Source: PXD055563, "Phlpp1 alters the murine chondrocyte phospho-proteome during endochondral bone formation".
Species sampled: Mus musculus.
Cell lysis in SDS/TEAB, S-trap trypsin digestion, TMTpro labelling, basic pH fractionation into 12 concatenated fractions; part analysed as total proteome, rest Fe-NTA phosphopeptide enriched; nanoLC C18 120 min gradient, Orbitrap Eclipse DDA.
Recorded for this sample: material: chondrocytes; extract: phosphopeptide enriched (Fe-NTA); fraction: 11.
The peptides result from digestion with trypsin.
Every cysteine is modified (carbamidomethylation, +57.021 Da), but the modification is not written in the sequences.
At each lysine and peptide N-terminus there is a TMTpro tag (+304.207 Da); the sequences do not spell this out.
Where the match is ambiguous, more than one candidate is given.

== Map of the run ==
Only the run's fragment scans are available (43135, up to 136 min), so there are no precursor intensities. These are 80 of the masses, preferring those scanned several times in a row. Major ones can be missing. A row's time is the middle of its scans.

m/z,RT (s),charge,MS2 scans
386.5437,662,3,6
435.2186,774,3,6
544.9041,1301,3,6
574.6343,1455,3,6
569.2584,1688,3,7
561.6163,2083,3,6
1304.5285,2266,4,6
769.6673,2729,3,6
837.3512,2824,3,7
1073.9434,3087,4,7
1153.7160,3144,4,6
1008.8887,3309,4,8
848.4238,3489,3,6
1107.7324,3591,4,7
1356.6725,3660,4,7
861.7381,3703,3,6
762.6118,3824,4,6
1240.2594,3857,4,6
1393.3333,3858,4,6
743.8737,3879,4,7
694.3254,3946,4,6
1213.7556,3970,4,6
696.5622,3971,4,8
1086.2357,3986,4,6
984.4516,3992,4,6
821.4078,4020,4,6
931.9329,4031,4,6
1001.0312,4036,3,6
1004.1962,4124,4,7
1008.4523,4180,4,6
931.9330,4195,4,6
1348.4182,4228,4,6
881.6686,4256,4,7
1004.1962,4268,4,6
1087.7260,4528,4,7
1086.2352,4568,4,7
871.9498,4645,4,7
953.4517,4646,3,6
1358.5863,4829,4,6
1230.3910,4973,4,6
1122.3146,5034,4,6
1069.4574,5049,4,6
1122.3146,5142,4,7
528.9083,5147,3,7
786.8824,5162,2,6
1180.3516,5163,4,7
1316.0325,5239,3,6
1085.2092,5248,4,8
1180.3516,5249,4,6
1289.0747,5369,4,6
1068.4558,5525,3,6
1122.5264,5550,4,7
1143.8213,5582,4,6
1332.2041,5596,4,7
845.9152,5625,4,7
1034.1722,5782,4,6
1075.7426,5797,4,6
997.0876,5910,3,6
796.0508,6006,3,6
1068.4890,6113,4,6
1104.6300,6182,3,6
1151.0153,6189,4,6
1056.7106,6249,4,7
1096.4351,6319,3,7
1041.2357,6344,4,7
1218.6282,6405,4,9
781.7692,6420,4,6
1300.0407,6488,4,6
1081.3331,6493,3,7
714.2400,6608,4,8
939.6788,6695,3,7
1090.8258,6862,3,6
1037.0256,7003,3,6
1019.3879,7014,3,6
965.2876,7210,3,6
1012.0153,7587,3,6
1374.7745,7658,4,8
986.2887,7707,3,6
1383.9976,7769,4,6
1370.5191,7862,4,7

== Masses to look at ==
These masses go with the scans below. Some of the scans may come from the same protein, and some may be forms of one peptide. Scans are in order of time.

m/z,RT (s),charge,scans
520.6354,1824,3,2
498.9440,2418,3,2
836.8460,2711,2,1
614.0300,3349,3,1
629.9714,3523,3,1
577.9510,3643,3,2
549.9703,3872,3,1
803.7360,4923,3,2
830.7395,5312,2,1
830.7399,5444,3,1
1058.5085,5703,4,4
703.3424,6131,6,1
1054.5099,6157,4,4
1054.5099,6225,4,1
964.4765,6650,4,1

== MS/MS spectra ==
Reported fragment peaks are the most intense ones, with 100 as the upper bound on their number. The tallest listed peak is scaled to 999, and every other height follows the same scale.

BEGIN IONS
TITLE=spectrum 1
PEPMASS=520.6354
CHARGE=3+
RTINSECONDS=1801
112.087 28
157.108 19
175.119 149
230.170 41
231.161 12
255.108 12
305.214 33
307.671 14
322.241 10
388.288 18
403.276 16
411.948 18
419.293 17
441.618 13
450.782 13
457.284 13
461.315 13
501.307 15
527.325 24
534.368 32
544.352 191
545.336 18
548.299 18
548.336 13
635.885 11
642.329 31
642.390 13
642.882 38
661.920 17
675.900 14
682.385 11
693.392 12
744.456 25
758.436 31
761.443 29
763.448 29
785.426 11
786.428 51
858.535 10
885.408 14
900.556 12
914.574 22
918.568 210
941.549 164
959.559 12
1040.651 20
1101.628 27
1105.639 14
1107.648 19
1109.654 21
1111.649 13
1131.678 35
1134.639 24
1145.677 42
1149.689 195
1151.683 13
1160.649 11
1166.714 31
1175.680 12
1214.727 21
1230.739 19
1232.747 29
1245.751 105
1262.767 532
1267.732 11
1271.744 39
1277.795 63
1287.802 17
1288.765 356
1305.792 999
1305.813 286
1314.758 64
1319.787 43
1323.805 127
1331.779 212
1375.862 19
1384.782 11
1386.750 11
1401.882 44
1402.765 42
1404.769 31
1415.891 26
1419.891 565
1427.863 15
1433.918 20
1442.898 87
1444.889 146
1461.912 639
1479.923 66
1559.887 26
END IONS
Peaks accounted for:
918.568,y5
544.352,b2-H3PO4
175.119,y1
305.214,intact tag
642.329,b2
112.087,imm R-NH3
1559.887,prec
157.108,y1-H2O
1287.802,b6-H3PO4
501.307,y6-H3PO4++
450.782,y5-H2O++
461.315,b1
231.161,b1++
693.392,b6++
900.556,y5-H2O
635.885,b5++
Candidate: RT[+79.9663]PVKDR, probability 0.90

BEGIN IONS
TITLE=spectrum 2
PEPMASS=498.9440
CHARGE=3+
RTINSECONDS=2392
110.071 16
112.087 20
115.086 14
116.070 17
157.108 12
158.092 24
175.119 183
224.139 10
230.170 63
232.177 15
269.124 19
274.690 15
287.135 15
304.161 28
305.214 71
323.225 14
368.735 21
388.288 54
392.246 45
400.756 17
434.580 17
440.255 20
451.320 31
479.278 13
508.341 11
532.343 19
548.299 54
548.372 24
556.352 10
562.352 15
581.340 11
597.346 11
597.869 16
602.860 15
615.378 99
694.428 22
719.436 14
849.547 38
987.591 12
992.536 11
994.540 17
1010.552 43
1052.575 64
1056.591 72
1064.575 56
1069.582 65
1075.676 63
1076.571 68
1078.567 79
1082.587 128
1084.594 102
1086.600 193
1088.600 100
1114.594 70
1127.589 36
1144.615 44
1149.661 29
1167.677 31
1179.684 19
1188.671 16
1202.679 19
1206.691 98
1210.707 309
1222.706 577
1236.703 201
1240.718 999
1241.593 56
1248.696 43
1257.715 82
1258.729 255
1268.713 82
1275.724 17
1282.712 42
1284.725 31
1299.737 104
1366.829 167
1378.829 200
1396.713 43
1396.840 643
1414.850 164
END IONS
Peaks accounted for:
175.119,y1
305.214,intact tag
548.299,b3-H3PO4
392.246,b1
849.547,y4
304.161,y2
158.092,y1-NH3
368.735,y3++
112.087,imm R-NH3
287.135,y2-NH3
719.436,y3-NH3
479.278,b2
157.108,y1-H2O
Candidate: SSS[+79.9663]LKER, probability 0.95

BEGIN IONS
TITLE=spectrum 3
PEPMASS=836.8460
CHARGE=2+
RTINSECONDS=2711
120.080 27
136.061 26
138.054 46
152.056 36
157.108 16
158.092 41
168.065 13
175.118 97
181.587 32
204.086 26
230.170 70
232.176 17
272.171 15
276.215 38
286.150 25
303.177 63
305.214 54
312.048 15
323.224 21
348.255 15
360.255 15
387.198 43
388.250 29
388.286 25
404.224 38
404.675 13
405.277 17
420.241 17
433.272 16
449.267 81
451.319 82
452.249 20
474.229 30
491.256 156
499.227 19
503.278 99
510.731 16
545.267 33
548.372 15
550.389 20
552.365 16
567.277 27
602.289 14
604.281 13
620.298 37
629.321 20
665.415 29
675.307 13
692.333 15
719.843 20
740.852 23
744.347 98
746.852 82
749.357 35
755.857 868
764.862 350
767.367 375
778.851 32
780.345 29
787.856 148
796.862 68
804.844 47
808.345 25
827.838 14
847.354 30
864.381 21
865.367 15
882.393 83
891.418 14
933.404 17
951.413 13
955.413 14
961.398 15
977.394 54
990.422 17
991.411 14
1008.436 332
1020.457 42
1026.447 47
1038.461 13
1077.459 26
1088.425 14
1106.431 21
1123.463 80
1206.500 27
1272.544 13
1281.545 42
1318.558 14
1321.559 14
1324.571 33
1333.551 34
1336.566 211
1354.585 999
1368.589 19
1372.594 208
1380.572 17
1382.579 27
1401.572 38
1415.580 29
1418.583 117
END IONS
Peaks accounted for:
767.367,y7
1008.436,y10-H3PO4
491.256,y5
787.856,prec-H3PO4++
503.278,b2-CH4SO
175.118,y1
882.393,y8
1123.463,y11-H3PO4
303.177,y3
305.214,intact tag
804.844,prec-CH4SO++
387.198,y4-NH3
158.092,y1-NH3
404.224,y4
620.298,y6
749.357,y7-H2O
474.229,y5-NH3
120.080,imm F
567.277,b2
808.345,b5-H3PO4
286.150,y3-NH3
864.381,y8-H2O
452.249,b1
157.108,y1-H2O
865.367,y8-NH3
955.413,b6-H3PO4
602.289,y6-H2O
827.838,prec-H2O++
951.413,y9-H3PO4
1272.544,b9-H3PO4
Candidate: M[+15.9949]DGS[+79.9663]DFESTGAR, probability 0.99

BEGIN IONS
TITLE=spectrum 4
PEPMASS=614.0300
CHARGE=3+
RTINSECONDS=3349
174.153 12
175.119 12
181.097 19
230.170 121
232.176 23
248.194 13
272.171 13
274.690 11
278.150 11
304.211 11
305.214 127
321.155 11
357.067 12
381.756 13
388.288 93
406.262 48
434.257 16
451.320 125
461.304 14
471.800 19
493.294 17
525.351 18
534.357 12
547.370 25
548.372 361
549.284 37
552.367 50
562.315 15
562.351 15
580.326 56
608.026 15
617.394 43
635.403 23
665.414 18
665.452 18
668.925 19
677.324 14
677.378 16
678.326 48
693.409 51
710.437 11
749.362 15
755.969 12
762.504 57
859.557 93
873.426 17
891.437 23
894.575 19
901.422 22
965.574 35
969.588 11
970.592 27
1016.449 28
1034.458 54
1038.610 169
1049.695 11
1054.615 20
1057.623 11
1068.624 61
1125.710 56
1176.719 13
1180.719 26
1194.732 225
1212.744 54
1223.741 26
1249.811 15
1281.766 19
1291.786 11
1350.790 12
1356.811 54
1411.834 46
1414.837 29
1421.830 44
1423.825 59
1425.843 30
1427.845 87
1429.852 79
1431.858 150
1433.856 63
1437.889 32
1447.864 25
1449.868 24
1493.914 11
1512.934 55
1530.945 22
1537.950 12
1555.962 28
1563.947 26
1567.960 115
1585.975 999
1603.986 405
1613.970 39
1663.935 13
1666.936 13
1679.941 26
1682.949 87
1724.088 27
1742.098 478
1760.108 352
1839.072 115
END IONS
Peaks accounted for:
548.372,y2
1194.732,b6-H3PO4
305.214,intact tag
451.320,y1
1125.710,b5
580.326,b3
693.409,b4
406.262,b1
617.394,y3-H3PO4
668.925,y7-H3PO4++
665.414,a4
525.351,y4-H3PO4++
493.294,b2
1249.811,y6-H3PO4
562.315,b3-H2O
608.026,prec-H2O+++
1291.786,b7-H3PO4
1049.695,y4-H3PO4
274.690,y2++
Candidate: TSSIKS[+79.9663]PK, probability 0.99

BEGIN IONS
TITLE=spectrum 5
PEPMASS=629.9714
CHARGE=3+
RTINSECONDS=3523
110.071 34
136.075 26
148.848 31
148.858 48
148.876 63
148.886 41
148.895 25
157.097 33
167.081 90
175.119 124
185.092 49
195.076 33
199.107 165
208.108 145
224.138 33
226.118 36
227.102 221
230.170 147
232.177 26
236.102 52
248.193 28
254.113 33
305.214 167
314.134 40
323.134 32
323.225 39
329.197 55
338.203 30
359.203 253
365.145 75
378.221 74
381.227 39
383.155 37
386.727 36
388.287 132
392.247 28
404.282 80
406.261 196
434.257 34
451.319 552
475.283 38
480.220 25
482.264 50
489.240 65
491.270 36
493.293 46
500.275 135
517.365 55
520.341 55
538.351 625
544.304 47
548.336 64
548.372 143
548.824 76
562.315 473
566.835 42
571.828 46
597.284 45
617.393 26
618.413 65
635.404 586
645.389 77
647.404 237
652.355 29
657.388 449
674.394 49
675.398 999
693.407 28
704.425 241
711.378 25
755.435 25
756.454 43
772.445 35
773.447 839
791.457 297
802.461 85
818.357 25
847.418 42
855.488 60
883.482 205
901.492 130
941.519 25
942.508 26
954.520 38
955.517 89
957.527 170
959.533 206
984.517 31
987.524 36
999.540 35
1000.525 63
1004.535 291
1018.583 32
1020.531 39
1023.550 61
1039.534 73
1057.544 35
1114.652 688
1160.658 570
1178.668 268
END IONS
Peaks accounted for:
675.398,b4-H3PO4
538.351,y2
635.404,y3
451.319,y1
562.315,b3-H3PO4
791.457,y5-H3PO4
704.425,y4-H3PO4
406.261,b1
305.214,intact tag
901.492,b6-H3PO4
520.341,y2-H2O
493.293,b2
314.134,internal-PES
475.283,b2-H2O
772.445,b5-H3PO4
617.393,y3-H2O
Candidate: TSS[+79.9663]LPESS[+79.9663]PSK, probability 0.95

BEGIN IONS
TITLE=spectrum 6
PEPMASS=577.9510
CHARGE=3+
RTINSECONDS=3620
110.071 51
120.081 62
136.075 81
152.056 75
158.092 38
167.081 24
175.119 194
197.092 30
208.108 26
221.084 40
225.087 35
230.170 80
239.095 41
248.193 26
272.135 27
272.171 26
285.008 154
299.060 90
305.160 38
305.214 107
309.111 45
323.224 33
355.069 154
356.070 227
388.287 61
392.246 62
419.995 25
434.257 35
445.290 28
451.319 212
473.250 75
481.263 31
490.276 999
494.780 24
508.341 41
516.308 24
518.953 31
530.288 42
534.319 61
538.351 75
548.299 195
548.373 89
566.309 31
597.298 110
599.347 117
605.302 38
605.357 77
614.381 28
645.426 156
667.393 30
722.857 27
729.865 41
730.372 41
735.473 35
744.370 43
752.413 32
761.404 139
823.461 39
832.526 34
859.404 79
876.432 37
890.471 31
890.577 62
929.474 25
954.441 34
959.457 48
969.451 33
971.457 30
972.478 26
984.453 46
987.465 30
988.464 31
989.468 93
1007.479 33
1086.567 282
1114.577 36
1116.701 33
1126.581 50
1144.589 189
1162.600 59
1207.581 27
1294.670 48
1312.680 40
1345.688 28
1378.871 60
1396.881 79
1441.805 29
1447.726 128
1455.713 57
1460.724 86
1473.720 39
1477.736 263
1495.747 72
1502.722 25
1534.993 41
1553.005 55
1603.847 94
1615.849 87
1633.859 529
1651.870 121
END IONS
Peaks accounted for:
490.276,y4
1086.567,y9
548.299,b3-H3PO4
175.119,y1
1144.589,b8-H3PO4
761.404,y6
597.298,internal-PLDRD
305.214,intact tag
859.404,y7-NH3
473.250,y4-NH3
120.081,imm F
392.246,b1
730.372,b11-H3PO4++
1312.680,b10-H3PO4
305.160,y2-NH3
158.092,y1-NH3
605.302,y5
876.432,y7
Candidate: SSS[+79.9663]PLDRDPAFR, probability 0.85; SS[+79.9663]SPLDRDPAFR, probability 0.10

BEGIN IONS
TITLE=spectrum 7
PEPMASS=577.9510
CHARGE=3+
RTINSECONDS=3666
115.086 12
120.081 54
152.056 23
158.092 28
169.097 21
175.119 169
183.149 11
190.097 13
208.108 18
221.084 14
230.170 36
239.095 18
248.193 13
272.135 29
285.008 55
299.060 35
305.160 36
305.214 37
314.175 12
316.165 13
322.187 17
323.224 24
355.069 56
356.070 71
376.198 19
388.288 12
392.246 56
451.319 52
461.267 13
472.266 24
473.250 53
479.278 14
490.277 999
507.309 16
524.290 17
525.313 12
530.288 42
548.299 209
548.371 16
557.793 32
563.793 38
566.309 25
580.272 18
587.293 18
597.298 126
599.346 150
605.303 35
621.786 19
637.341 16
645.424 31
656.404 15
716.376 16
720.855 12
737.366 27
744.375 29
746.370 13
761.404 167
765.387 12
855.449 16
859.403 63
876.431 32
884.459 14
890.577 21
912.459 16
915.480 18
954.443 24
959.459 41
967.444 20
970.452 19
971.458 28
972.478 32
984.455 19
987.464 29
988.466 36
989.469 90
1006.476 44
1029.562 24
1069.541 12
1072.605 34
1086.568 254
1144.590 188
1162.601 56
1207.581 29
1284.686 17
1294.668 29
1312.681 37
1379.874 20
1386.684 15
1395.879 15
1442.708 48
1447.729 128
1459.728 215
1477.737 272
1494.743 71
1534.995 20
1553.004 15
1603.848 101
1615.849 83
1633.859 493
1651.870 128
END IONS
Same precursor as scan 6. Shared peaks include scan 6's b1, y1, y4, y5, y6, y7 and y9.
Peaks accounted for:
490.277,y4
1086.568,y9
548.299,b3-H3PO4
1144.590,b8-H3PO4
175.119,y1
761.404,y6
597.298,internal-PLDRD
859.403,y7-NH3
392.246,b1
120.081,imm F
473.250,y4-NH3
1312.681,b10-H3PO4
305.214,intact tag
305.160,y2-NH3
605.303,y5
876.431,y7
744.375,y6-NH3
272.135,internal-DR
158.092,y1-NH3
472.266,y4-H2O
1029.562,b7-H3PO4
169.097,internal-PA
376.198,y3-NH3
621.786,b8++
587.293,y5-H2O
322.187,y2
479.278,b2
461.267,b2-H2O
316.165,internal-PAF
1069.541,y9-NH3
Candidate: SSS[+79.9663]PLDRDPAFR, probability 0.99

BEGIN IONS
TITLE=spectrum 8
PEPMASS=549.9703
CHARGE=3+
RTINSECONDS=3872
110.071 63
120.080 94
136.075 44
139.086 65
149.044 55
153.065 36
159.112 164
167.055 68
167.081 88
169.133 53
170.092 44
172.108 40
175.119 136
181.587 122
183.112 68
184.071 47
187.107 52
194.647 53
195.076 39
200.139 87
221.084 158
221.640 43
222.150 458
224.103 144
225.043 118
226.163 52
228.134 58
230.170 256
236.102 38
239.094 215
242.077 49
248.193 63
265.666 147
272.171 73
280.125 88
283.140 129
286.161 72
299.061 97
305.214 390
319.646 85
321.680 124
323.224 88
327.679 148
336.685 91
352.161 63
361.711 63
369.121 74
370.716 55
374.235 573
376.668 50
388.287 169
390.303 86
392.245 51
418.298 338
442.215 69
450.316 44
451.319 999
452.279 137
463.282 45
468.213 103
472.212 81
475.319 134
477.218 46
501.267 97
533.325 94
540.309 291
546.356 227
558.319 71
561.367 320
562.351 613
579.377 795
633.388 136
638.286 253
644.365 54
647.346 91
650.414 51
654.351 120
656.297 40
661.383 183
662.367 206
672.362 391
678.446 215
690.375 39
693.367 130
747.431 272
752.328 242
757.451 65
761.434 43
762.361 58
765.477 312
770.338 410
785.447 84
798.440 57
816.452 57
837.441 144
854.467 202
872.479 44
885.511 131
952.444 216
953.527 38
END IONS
Peaks accounted for:
451.319,y1
579.377,y2
562.351,y2-NH3
374.235,y4-H2O++
770.338,b4
672.362,b4-H3PO4
305.214,intact tag
561.367,y2-H2O
765.477,y4
638.286,b3-H2O
752.328,b4-H2O
952.444,b6-H2O
678.446,y3
785.447,b5-H3PO4
472.212,b1
558.319,b3-H3PO4
226.163,y1++
872.479,b6-H3PO4
656.297,b3
Candidate: S[+79.9663]PSNISVQK, probability 0.99

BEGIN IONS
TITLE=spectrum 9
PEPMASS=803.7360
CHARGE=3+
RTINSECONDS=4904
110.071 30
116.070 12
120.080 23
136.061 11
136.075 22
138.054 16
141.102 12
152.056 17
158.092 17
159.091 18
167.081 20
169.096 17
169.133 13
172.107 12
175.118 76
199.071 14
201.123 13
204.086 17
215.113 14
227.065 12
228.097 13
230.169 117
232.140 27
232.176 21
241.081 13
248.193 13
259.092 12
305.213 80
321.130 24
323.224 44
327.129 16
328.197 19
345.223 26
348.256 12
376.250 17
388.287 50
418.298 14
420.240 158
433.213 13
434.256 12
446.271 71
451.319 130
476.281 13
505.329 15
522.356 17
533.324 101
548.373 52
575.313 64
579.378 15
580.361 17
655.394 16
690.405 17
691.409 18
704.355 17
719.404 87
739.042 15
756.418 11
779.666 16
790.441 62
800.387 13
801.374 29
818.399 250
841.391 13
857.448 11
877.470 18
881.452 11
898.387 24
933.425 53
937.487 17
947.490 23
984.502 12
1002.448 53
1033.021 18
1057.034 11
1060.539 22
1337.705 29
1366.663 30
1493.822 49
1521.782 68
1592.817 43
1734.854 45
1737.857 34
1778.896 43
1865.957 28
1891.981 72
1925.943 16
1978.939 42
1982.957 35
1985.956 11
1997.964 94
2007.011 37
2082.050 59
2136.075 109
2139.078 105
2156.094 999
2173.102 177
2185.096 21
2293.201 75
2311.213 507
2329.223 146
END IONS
Peaks accounted for:
818.399,y7
420.240,b1
533.324,b2
719.404,b3
305.213,intact tag
175.118,y1
1891.981,y14-H3PO4
446.271,y4
1521.782,y11-H3PO4
575.313,y5
790.441,b4
933.425,y8
1002.448,y9-H3PO4
1493.822,b8-H3PO4
1778.896,y13-H3PO4
1592.817,y12-H3PO4
801.374,y7-NH3
1865.957,b11-H3PO4
232.140,y2
345.223,y3
328.197,y3-NH3
159.091,imm W
691.409,a3
877.470,b5
158.092,y1-NH3
704.355,y6
655.394,b6++
505.329,a2
215.113,y2-NH3
800.387,y7-H2O
Candidate: DLWASKS[+79.9663]DNEETLGR, probability 0.99

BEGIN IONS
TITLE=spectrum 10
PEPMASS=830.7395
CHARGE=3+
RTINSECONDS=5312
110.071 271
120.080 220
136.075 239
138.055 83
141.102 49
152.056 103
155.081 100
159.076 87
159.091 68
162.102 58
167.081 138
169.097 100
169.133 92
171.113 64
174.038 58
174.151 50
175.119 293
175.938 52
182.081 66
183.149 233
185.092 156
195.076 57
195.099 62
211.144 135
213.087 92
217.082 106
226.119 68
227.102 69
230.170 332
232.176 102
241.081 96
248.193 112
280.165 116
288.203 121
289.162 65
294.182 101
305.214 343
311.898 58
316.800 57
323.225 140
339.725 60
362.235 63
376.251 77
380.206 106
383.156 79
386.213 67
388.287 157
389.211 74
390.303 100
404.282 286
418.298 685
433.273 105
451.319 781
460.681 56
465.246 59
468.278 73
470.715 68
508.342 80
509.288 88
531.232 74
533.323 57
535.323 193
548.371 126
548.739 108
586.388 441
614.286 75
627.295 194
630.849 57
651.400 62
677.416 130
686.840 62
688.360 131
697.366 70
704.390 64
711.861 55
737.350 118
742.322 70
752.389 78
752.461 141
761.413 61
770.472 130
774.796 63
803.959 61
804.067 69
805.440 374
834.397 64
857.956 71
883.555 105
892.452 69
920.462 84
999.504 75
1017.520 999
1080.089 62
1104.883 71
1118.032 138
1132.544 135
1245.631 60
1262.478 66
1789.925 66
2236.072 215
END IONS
Peaks accounted for:
1017.520,y9
805.440,y7
305.214,intact tag
175.119,y1
1132.544,y10
688.360,b11-H3PO4++
288.203,y2
737.350,b11++
380.206,b5-H3PO4++
294.182,b3-H3PO4++
920.462,y8
614.286,b9-H2O++
999.504,y9-H2O
470.715,b6-H2O++
704.390,y6
1245.631,y11
630.849,b10-H3PO4++
Candidate: RGS[+79.9663]GDTSSLIDPDTSLSELR, probability 0.70; RGSGDTS[+79.9663]SLIDPDTSLSELR, probability 0.10; RGSGDTSS[+79.9663]LIDPDTSLSELR, probability 0.10; RGSGDT[+79.9663]SSLIDPDTSLSELR, probability 0.10

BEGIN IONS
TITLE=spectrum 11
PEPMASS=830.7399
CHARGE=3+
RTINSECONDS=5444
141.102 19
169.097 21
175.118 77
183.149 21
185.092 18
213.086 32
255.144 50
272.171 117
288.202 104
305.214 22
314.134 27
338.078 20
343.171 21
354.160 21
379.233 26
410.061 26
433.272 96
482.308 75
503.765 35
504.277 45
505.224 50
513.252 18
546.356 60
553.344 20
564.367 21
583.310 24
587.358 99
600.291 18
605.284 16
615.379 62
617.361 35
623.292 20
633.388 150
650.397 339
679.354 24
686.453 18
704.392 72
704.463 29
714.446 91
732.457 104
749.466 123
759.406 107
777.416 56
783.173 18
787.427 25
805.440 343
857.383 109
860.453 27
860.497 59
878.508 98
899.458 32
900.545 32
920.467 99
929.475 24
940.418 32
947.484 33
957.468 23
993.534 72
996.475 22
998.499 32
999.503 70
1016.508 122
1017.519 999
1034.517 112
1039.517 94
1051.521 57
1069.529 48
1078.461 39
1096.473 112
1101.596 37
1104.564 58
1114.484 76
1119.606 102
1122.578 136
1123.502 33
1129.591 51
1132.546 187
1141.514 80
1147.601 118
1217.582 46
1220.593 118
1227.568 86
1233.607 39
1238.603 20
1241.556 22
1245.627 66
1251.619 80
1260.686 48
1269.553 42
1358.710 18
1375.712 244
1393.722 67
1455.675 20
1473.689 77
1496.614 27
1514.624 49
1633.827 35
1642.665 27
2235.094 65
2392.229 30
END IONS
Peaks accounted for:
1017.519,y9
805.440,y7
1375.712,b11-H3PO4
1132.546,y10
1147.601,b9-H3PO4
1034.517,b8-H3PO4
857.383,b5
759.406,b5-H3PO4
288.202,y2
587.358,b3-H3PO4
920.467,y8
1227.568,b9-H2O
1473.689,b11
175.118,y1
1114.484,b8-H2O
704.392,y6
999.503,y9-H2O
1245.627,y11
1260.686,b10-H3PO4
504.277,y4
1633.827,y15
617.361,y5
947.484,b7-H3PO4
940.418,b6-H2O
213.086,internal-DP
314.134,internal-PDT
860.453,b6-H3PO4
787.427,y7-H2O
305.214,intact tag
343.171,b3++
1455.675,b11-H2O
623.292,b9++
1358.710,y12
185.092,internal-DP-CO
Candidate: RGS[+79.9663]GDTSSLIDPDTSLSELR, probability 0.98

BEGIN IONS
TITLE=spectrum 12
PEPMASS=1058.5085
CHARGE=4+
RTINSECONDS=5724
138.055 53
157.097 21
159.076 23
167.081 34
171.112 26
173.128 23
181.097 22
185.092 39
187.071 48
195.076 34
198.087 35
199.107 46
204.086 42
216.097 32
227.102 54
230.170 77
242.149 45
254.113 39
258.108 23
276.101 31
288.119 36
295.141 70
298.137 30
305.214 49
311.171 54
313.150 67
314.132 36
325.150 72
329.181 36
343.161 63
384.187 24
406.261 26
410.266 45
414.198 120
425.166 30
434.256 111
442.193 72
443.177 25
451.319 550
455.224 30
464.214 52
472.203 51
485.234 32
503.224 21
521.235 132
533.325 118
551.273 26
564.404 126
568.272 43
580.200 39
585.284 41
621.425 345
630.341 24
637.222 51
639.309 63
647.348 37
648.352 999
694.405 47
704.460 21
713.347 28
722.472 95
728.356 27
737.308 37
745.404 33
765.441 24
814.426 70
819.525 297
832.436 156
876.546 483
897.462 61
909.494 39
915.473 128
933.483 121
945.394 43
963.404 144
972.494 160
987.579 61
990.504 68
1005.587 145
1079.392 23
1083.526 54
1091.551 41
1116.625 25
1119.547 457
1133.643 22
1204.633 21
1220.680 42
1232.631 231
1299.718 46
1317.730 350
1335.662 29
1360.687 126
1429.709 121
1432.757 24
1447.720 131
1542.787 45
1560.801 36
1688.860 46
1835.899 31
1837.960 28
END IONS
Peaks accounted for:
648.352,b3
451.319,y1
876.546,y6
1119.547,b8
1317.730,y10
621.425,y3
819.525,y5
1232.631,b9
972.494,b7-H2O
832.436,b5
1005.587,y7
1447.720,b11
915.473,b6-H2O
564.404,y2
1360.687,b10
1429.709,b11-H2O
933.483,b6
533.325,b2
434.256,b1
722.472,y4
442.193,internal-PSQE
295.141,internal-PSQ-H2O
814.426,b5-H2O
990.504,b7
313.150,internal-PSQ
343.161,internal-PSTG
987.579,y7-H2O
311.171,internal-LQS-H2O
227.102,internal-PE
472.203,internal-PSTGE
305.214,intact tag
187.071,internal-GE
1299.718,y10-H2O
199.107,internal-PT
1688.860,b13
1542.787,b12-H2O
410.266,y5++
242.149,internal-LQ
1220.680,y9
1091.551,a8
585.284,internal-PSTGEL
185.092,internal-PS
288.119,internal-TGE
329.181,internal-LQS
1560.801,b12
198.087,internal-QS-H2O
167.081,internal-PS-H2O
745.404,b4
216.097,internal-QS
1835.899,b14
276.101,internal-QM[+15.9949]
406.261,a1
171.112,internal-GL
1116.625,y8-NH3
630.341,b3-H2O
1432.757,y11
258.108,internal-QE
159.076,internal-TG
1133.643,y8
181.097,internal-PT-H2O
704.460,y4-H2O
1204.633,a9
157.097,internal-PS-CO
Candidate: EVDPSTGELQSLQM[+15.9949]PES[+79.9663]EGPSSLDPSQEGPTGLK, probability 0.35; EVDPSTGELQSLQM[+15.9949]PESEGPS[+79.9663]SLDPSQEGPTGLK, probability 0.35; EVDPSTGELQSLQM[+15.9949]PESEGPSS[+79.9663]LDPSQEGPTGLK, probability 0.25

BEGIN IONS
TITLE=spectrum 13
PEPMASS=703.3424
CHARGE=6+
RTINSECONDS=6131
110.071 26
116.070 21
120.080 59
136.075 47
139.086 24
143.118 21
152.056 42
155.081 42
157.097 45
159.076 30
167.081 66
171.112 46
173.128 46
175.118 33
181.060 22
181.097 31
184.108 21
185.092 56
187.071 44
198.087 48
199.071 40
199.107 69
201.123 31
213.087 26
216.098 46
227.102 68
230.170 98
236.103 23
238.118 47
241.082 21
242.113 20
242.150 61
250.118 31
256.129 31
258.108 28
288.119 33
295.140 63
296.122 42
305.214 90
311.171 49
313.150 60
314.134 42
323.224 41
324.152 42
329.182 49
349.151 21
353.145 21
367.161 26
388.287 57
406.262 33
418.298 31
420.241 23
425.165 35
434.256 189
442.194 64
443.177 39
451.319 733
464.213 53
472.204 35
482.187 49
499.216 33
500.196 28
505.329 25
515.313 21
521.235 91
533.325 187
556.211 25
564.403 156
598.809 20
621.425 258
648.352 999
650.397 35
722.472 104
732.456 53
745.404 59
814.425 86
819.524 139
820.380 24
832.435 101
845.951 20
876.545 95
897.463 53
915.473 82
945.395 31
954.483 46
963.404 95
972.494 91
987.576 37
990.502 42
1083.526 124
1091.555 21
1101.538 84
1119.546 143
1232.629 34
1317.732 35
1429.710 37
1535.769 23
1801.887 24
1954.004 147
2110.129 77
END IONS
Peaks accounted for:
648.352,b3
451.319,y1
621.425,y3
434.256,b1
533.325,b2
564.403,y2
1119.546,b8
819.524,y5
722.472,y4
832.435,b5
876.545,y6
972.494,b7-H2O
305.214,intact tag
814.425,b5-H2O
1101.538,b8-H2O
915.473,b6-H2O
199.107,internal-PT
227.102,internal-PE
167.081,internal-PS-H2O
442.194,internal-PSQE
295.140,internal-PSQ-H2O
242.150,internal-LQ
313.150,internal-PSQ
745.404,b4
185.092,internal-PS
198.087,internal-SQ-H2O
238.118,internal-GPT-H2O
171.112,internal-GL
173.128,internal-SL-CO
216.098,internal-SQ
157.097,internal-PS-CO
187.071,internal-GE
296.122,internal-PES-H2O
990.502,b7
314.134,internal-PES
155.081,internal-GP
443.177,internal-PESE
987.576,y7-H2O
1429.710,b11-H3PO4
472.204,internal-PSTGE
1317.732,y10
1232.629,b9
499.216,internal-PSQEG
288.119,internal-TGE
406.262,a1
201.123,internal-SL
256.129,internal-GPT
181.097,internal-PT-H2O
159.076,internal-TG
258.108,internal-QE
500.196,internal-PESEG
213.087,internal-DP
505.329,a2
1801.887,b14-H3PO4
515.313,b2-H2O
143.118,internal-GL-CO
1091.555,a8
242.113,internal-GPS
Candidate: EVDPSTGELQS[+79.9663]LQMPESEGPSSLDPSQEGPTGLK, probability 0.45; EVDPSTGELQSLQMPES[+79.9663]EGPSSLDPSQEGPTGLK, probability 0.20; EVDPSTGELQSLQMPESEGPSS[+79.9663]LDPSQEGPTGLK, probability 0.15; EVDPSTGELQSLQMPESEGPS[+79.9663]SLDPSQEGPTGLK, probability 0.15

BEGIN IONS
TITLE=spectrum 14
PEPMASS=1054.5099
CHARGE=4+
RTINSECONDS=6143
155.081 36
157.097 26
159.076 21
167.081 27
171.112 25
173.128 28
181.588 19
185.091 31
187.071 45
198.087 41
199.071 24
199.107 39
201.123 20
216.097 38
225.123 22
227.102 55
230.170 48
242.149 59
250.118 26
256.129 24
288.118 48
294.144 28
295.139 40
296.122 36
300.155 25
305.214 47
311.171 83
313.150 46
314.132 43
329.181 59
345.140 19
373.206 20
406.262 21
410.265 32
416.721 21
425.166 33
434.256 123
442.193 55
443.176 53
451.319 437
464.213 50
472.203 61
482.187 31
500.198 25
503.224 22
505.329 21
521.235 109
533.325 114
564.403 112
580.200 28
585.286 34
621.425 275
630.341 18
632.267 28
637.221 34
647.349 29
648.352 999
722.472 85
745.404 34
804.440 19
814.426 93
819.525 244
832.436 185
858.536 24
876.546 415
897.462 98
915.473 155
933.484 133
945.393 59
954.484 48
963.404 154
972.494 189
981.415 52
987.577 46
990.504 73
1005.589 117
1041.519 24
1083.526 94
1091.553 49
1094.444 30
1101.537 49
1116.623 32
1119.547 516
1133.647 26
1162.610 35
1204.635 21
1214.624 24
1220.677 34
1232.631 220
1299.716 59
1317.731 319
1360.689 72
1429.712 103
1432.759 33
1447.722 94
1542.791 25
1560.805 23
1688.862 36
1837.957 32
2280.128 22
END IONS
Peaks accounted for:
648.352,b3
1119.547,b8
451.319,y1
876.546,y6
1317.731,y10
621.425,y3
819.525,y5
1232.631,b9
972.494,b7-H2O
832.436,b5
915.473,b6-H2O
933.484,b6
434.256,b1
1005.589,y7
533.325,b2
564.403,y2
1429.712,b11-H2O
1447.722,b11
814.426,b5-H2O
722.472,y4
311.171,internal-LQS-H2O
990.504,b7
1360.689,b10
472.203,internal-PSTGE
329.181,internal-LQS
242.149,internal-LQ
1299.716,y10-H2O
442.193,internal-PSQE
227.102,internal-PE
1091.553,a8
1101.537,b8-H2O
288.118,internal-TGE
305.214,intact tag
987.577,y7-H2O
313.150,internal-PSQ
187.071,internal-GE
198.087,internal-QS-H2O
295.139,internal-PSQ-H2O
199.107,internal-PT
216.097,internal-QS
155.081,internal-GP
1688.862,b13
745.404,b4
1220.677,y9
585.286,internal-PSTGEL
1432.759,y11
1116.623,y8-NH3
410.265,y5++
185.091,internal-PS
173.128,internal-SL-CO
167.081,internal-PS-H2O
157.097,internal-PS-CO
1133.647,y8
171.112,internal-GL
300.155,internal-GEL
1542.791,b12-H2O
1214.624,b9-H2O
256.129,internal-GPT
858.536,y6-H2O
1560.805,b12
159.076,internal-TG
505.329,a2
406.262,a1
1204.635,a9
201.123,internal-SL
345.140,internal-SQE
804.440,a5
630.341,b3-H2O
Candidate: EVDPSTGELQSLQMPES[+79.9663]EGPSSLDPSQEGPTGLK, probability 0.35; EVDPSTGELQSLQMPESEGPS[+79.9663]SLDPSQEGPTGLK, probability 0.35; EVDPSTGELQSLQMPESEGPSS[+79.9663]LDPSQEGPTGLK, probability 0.30

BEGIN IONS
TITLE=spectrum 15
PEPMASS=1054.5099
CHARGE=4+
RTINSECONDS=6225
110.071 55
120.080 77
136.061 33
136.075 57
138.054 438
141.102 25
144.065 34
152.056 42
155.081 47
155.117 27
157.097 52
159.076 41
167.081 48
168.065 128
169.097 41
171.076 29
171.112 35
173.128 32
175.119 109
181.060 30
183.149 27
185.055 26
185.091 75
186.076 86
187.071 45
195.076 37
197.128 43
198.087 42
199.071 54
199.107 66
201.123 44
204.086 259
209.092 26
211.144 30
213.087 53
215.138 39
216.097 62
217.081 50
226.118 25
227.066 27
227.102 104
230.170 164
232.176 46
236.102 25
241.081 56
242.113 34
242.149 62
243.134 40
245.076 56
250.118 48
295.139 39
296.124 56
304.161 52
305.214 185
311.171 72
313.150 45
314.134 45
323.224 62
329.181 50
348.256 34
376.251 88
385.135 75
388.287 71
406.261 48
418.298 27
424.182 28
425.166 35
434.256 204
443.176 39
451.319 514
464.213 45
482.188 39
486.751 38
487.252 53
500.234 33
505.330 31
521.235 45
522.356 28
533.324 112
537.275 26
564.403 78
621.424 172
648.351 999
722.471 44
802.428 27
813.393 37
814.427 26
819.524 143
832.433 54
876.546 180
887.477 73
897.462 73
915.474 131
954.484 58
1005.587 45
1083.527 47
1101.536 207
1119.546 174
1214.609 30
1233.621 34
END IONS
Peaks accounted for:
648.351,b3
451.319,y1
1101.536,b8-H2O
434.256,b1
305.214,intact tag
876.546,y6
1119.546,b8
621.424,y3
819.524,y5
915.474,b6-H2O
533.324,b2
564.403,y2
296.124,internal-PES-H2O
832.433,b5
406.261,a1
313.150,internal-PSQ
314.134,internal-PES
1005.587,y7
722.471,y4
443.176,internal-PESE
295.139,internal-PSQ-H2O
242.113,internal-GPS
500.234,internal-PSSLD
505.330,a2
1214.609,b9-H2O
814.427,b5-H2O
Candidate: EVDPSTGELQS[+79.9663]LQMPESEGPSSLDPSQEGPTGLK, probability 0.25; EVDPSTGELQSLQMPES[+79.9663]EGPSSLDPSQEGPTGLK, probability 0.15; EVDPSTGELQSLQMPESEGPS[+79.9663]SLDPSQEGPTGLK, probability 0.15; EVDPSTGELQSLQMPESEGPSS[+79.9663]LDPSQEGPTGLK, probability 0.10

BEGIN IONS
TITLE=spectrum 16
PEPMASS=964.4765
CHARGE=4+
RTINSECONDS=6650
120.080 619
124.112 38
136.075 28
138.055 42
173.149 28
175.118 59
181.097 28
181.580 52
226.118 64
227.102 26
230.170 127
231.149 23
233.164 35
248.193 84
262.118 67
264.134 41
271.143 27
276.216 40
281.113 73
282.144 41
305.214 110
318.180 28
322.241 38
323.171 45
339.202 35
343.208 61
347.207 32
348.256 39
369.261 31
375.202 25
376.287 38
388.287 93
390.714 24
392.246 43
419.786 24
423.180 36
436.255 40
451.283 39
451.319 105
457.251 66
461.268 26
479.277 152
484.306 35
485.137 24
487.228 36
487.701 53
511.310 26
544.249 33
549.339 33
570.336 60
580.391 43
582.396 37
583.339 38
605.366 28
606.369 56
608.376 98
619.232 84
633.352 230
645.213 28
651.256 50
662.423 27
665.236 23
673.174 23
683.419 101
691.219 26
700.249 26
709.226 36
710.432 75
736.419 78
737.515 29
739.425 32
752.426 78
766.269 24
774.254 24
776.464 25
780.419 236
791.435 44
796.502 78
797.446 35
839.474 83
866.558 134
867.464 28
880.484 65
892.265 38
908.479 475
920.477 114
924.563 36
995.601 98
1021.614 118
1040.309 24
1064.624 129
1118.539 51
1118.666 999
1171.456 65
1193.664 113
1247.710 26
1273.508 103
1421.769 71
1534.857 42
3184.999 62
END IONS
Peaks accounted for:
1118.666,y10
120.080,imm F
908.479,b6
780.419,b5
633.352,b4
479.277,b2
1021.614,y9
305.214,intact tag
683.419,y6
796.502,y7
752.426,a5
1421.769,y13
457.251,y4
880.484,a6
226.118,internal-QP
343.208,y3
570.336,y5
175.118,y1
323.171,internal-PPQ
392.246,b1
1534.857,y14
436.255,internal-PPQI
451.283,a2
924.563,y8
339.202,internal-PQI
549.339,internal-PPQII
662.423,internal-PPQIII
461.268,b2-H2O
511.310,y9++
1247.710,y11
227.102,internal-EP
Candidate: SSPGFQPTTMEGS[+79.9663]PTGSSSLLSSEPPQIIINPAR, probability 0.50; SSPGFQPTTMEGSPTGS[+79.9663]SSLLSSEPPQIIINPAR, probability 0.10; SSPGFQPTTMEGSPTGSS[+79.9663]SLLSSEPPQIIINPAR, probability 0.10; SSPGFQPTT[+79.9663]MEGSPTGSSSLLSSEPPQIIINPAR, probability 0.10

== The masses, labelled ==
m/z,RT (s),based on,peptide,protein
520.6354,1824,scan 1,RT[+79.9663]PVKDR,Lrrfip2
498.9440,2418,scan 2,SSS[+79.9663]LKER,Lima1
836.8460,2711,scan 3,M[+15.9949]DGS[+79.9663]DFESTGAR,Ing5
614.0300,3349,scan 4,TSSIKS[+79.9663]PK,Lima1
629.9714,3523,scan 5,TSS[+79.9663]LPESS[+79.9663]PSK,Lima1
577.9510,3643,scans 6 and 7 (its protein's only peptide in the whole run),SSS[+79.9663]PLDRDPAFR,Stxbp4 (rests on one peptide)
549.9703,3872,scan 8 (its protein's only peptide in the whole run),S[+79.9663]PSNISVQK,Iqce (rests on one peptide)
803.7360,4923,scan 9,DLWASKS[+79.9663]DNEETLGR,Lima1
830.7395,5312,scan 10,RGS[+79.9663]GDTSSLIDPDTSLSELR (site uncertain),Lrrfip2
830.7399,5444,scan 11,RGS[+79.9663]GDTSSLIDPDTSLSELR,Lrrfip2
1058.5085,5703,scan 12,EVDPSTGELQSLQM[+15.9949]PES[+79.9663]EGPSSLDPSQEGPTGLK (site uncertain),Sqstm1
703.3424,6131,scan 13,EVDPSTGELQS[+79.9663]LQMPESEGPSSLDPSQEGPTGLK (site uncertain),Sqstm1
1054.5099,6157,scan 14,EVDPSTGELQSLQMPES[+79.9663]EGPSSLDPSQEGPTGLK (site uncertain),Sqstm1
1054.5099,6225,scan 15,EVDPSTGELQS[+79.9663]LQMPESEGPSSLDPSQEGPTGLK (only a guess),"Sqstm1, if the peptide is right"
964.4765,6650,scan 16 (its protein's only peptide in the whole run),SSPGFQPTTMEGS[+79.9663]PTGSSSLLSSEPPQIIINPAR (only a guess),"Irak1, if the peptide is right (rests on one peptide)"

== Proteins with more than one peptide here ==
- Scans 1, 10 and 11: 2 peptides of Leucine-rich repeat flightless-interacting protein 2 (Lrrfip2, Q91WK0). These scans cover residues 10-16 and 109-128 of its 415 residues.
- Scans 2, 4, 5 and 9: 4 peptides of LIM domain and actin-binding protein 1 (Lima1, Q9ERG0). These scans cover residues 365-375, 461-475, 579-585 and 597-604 of its 753 residues.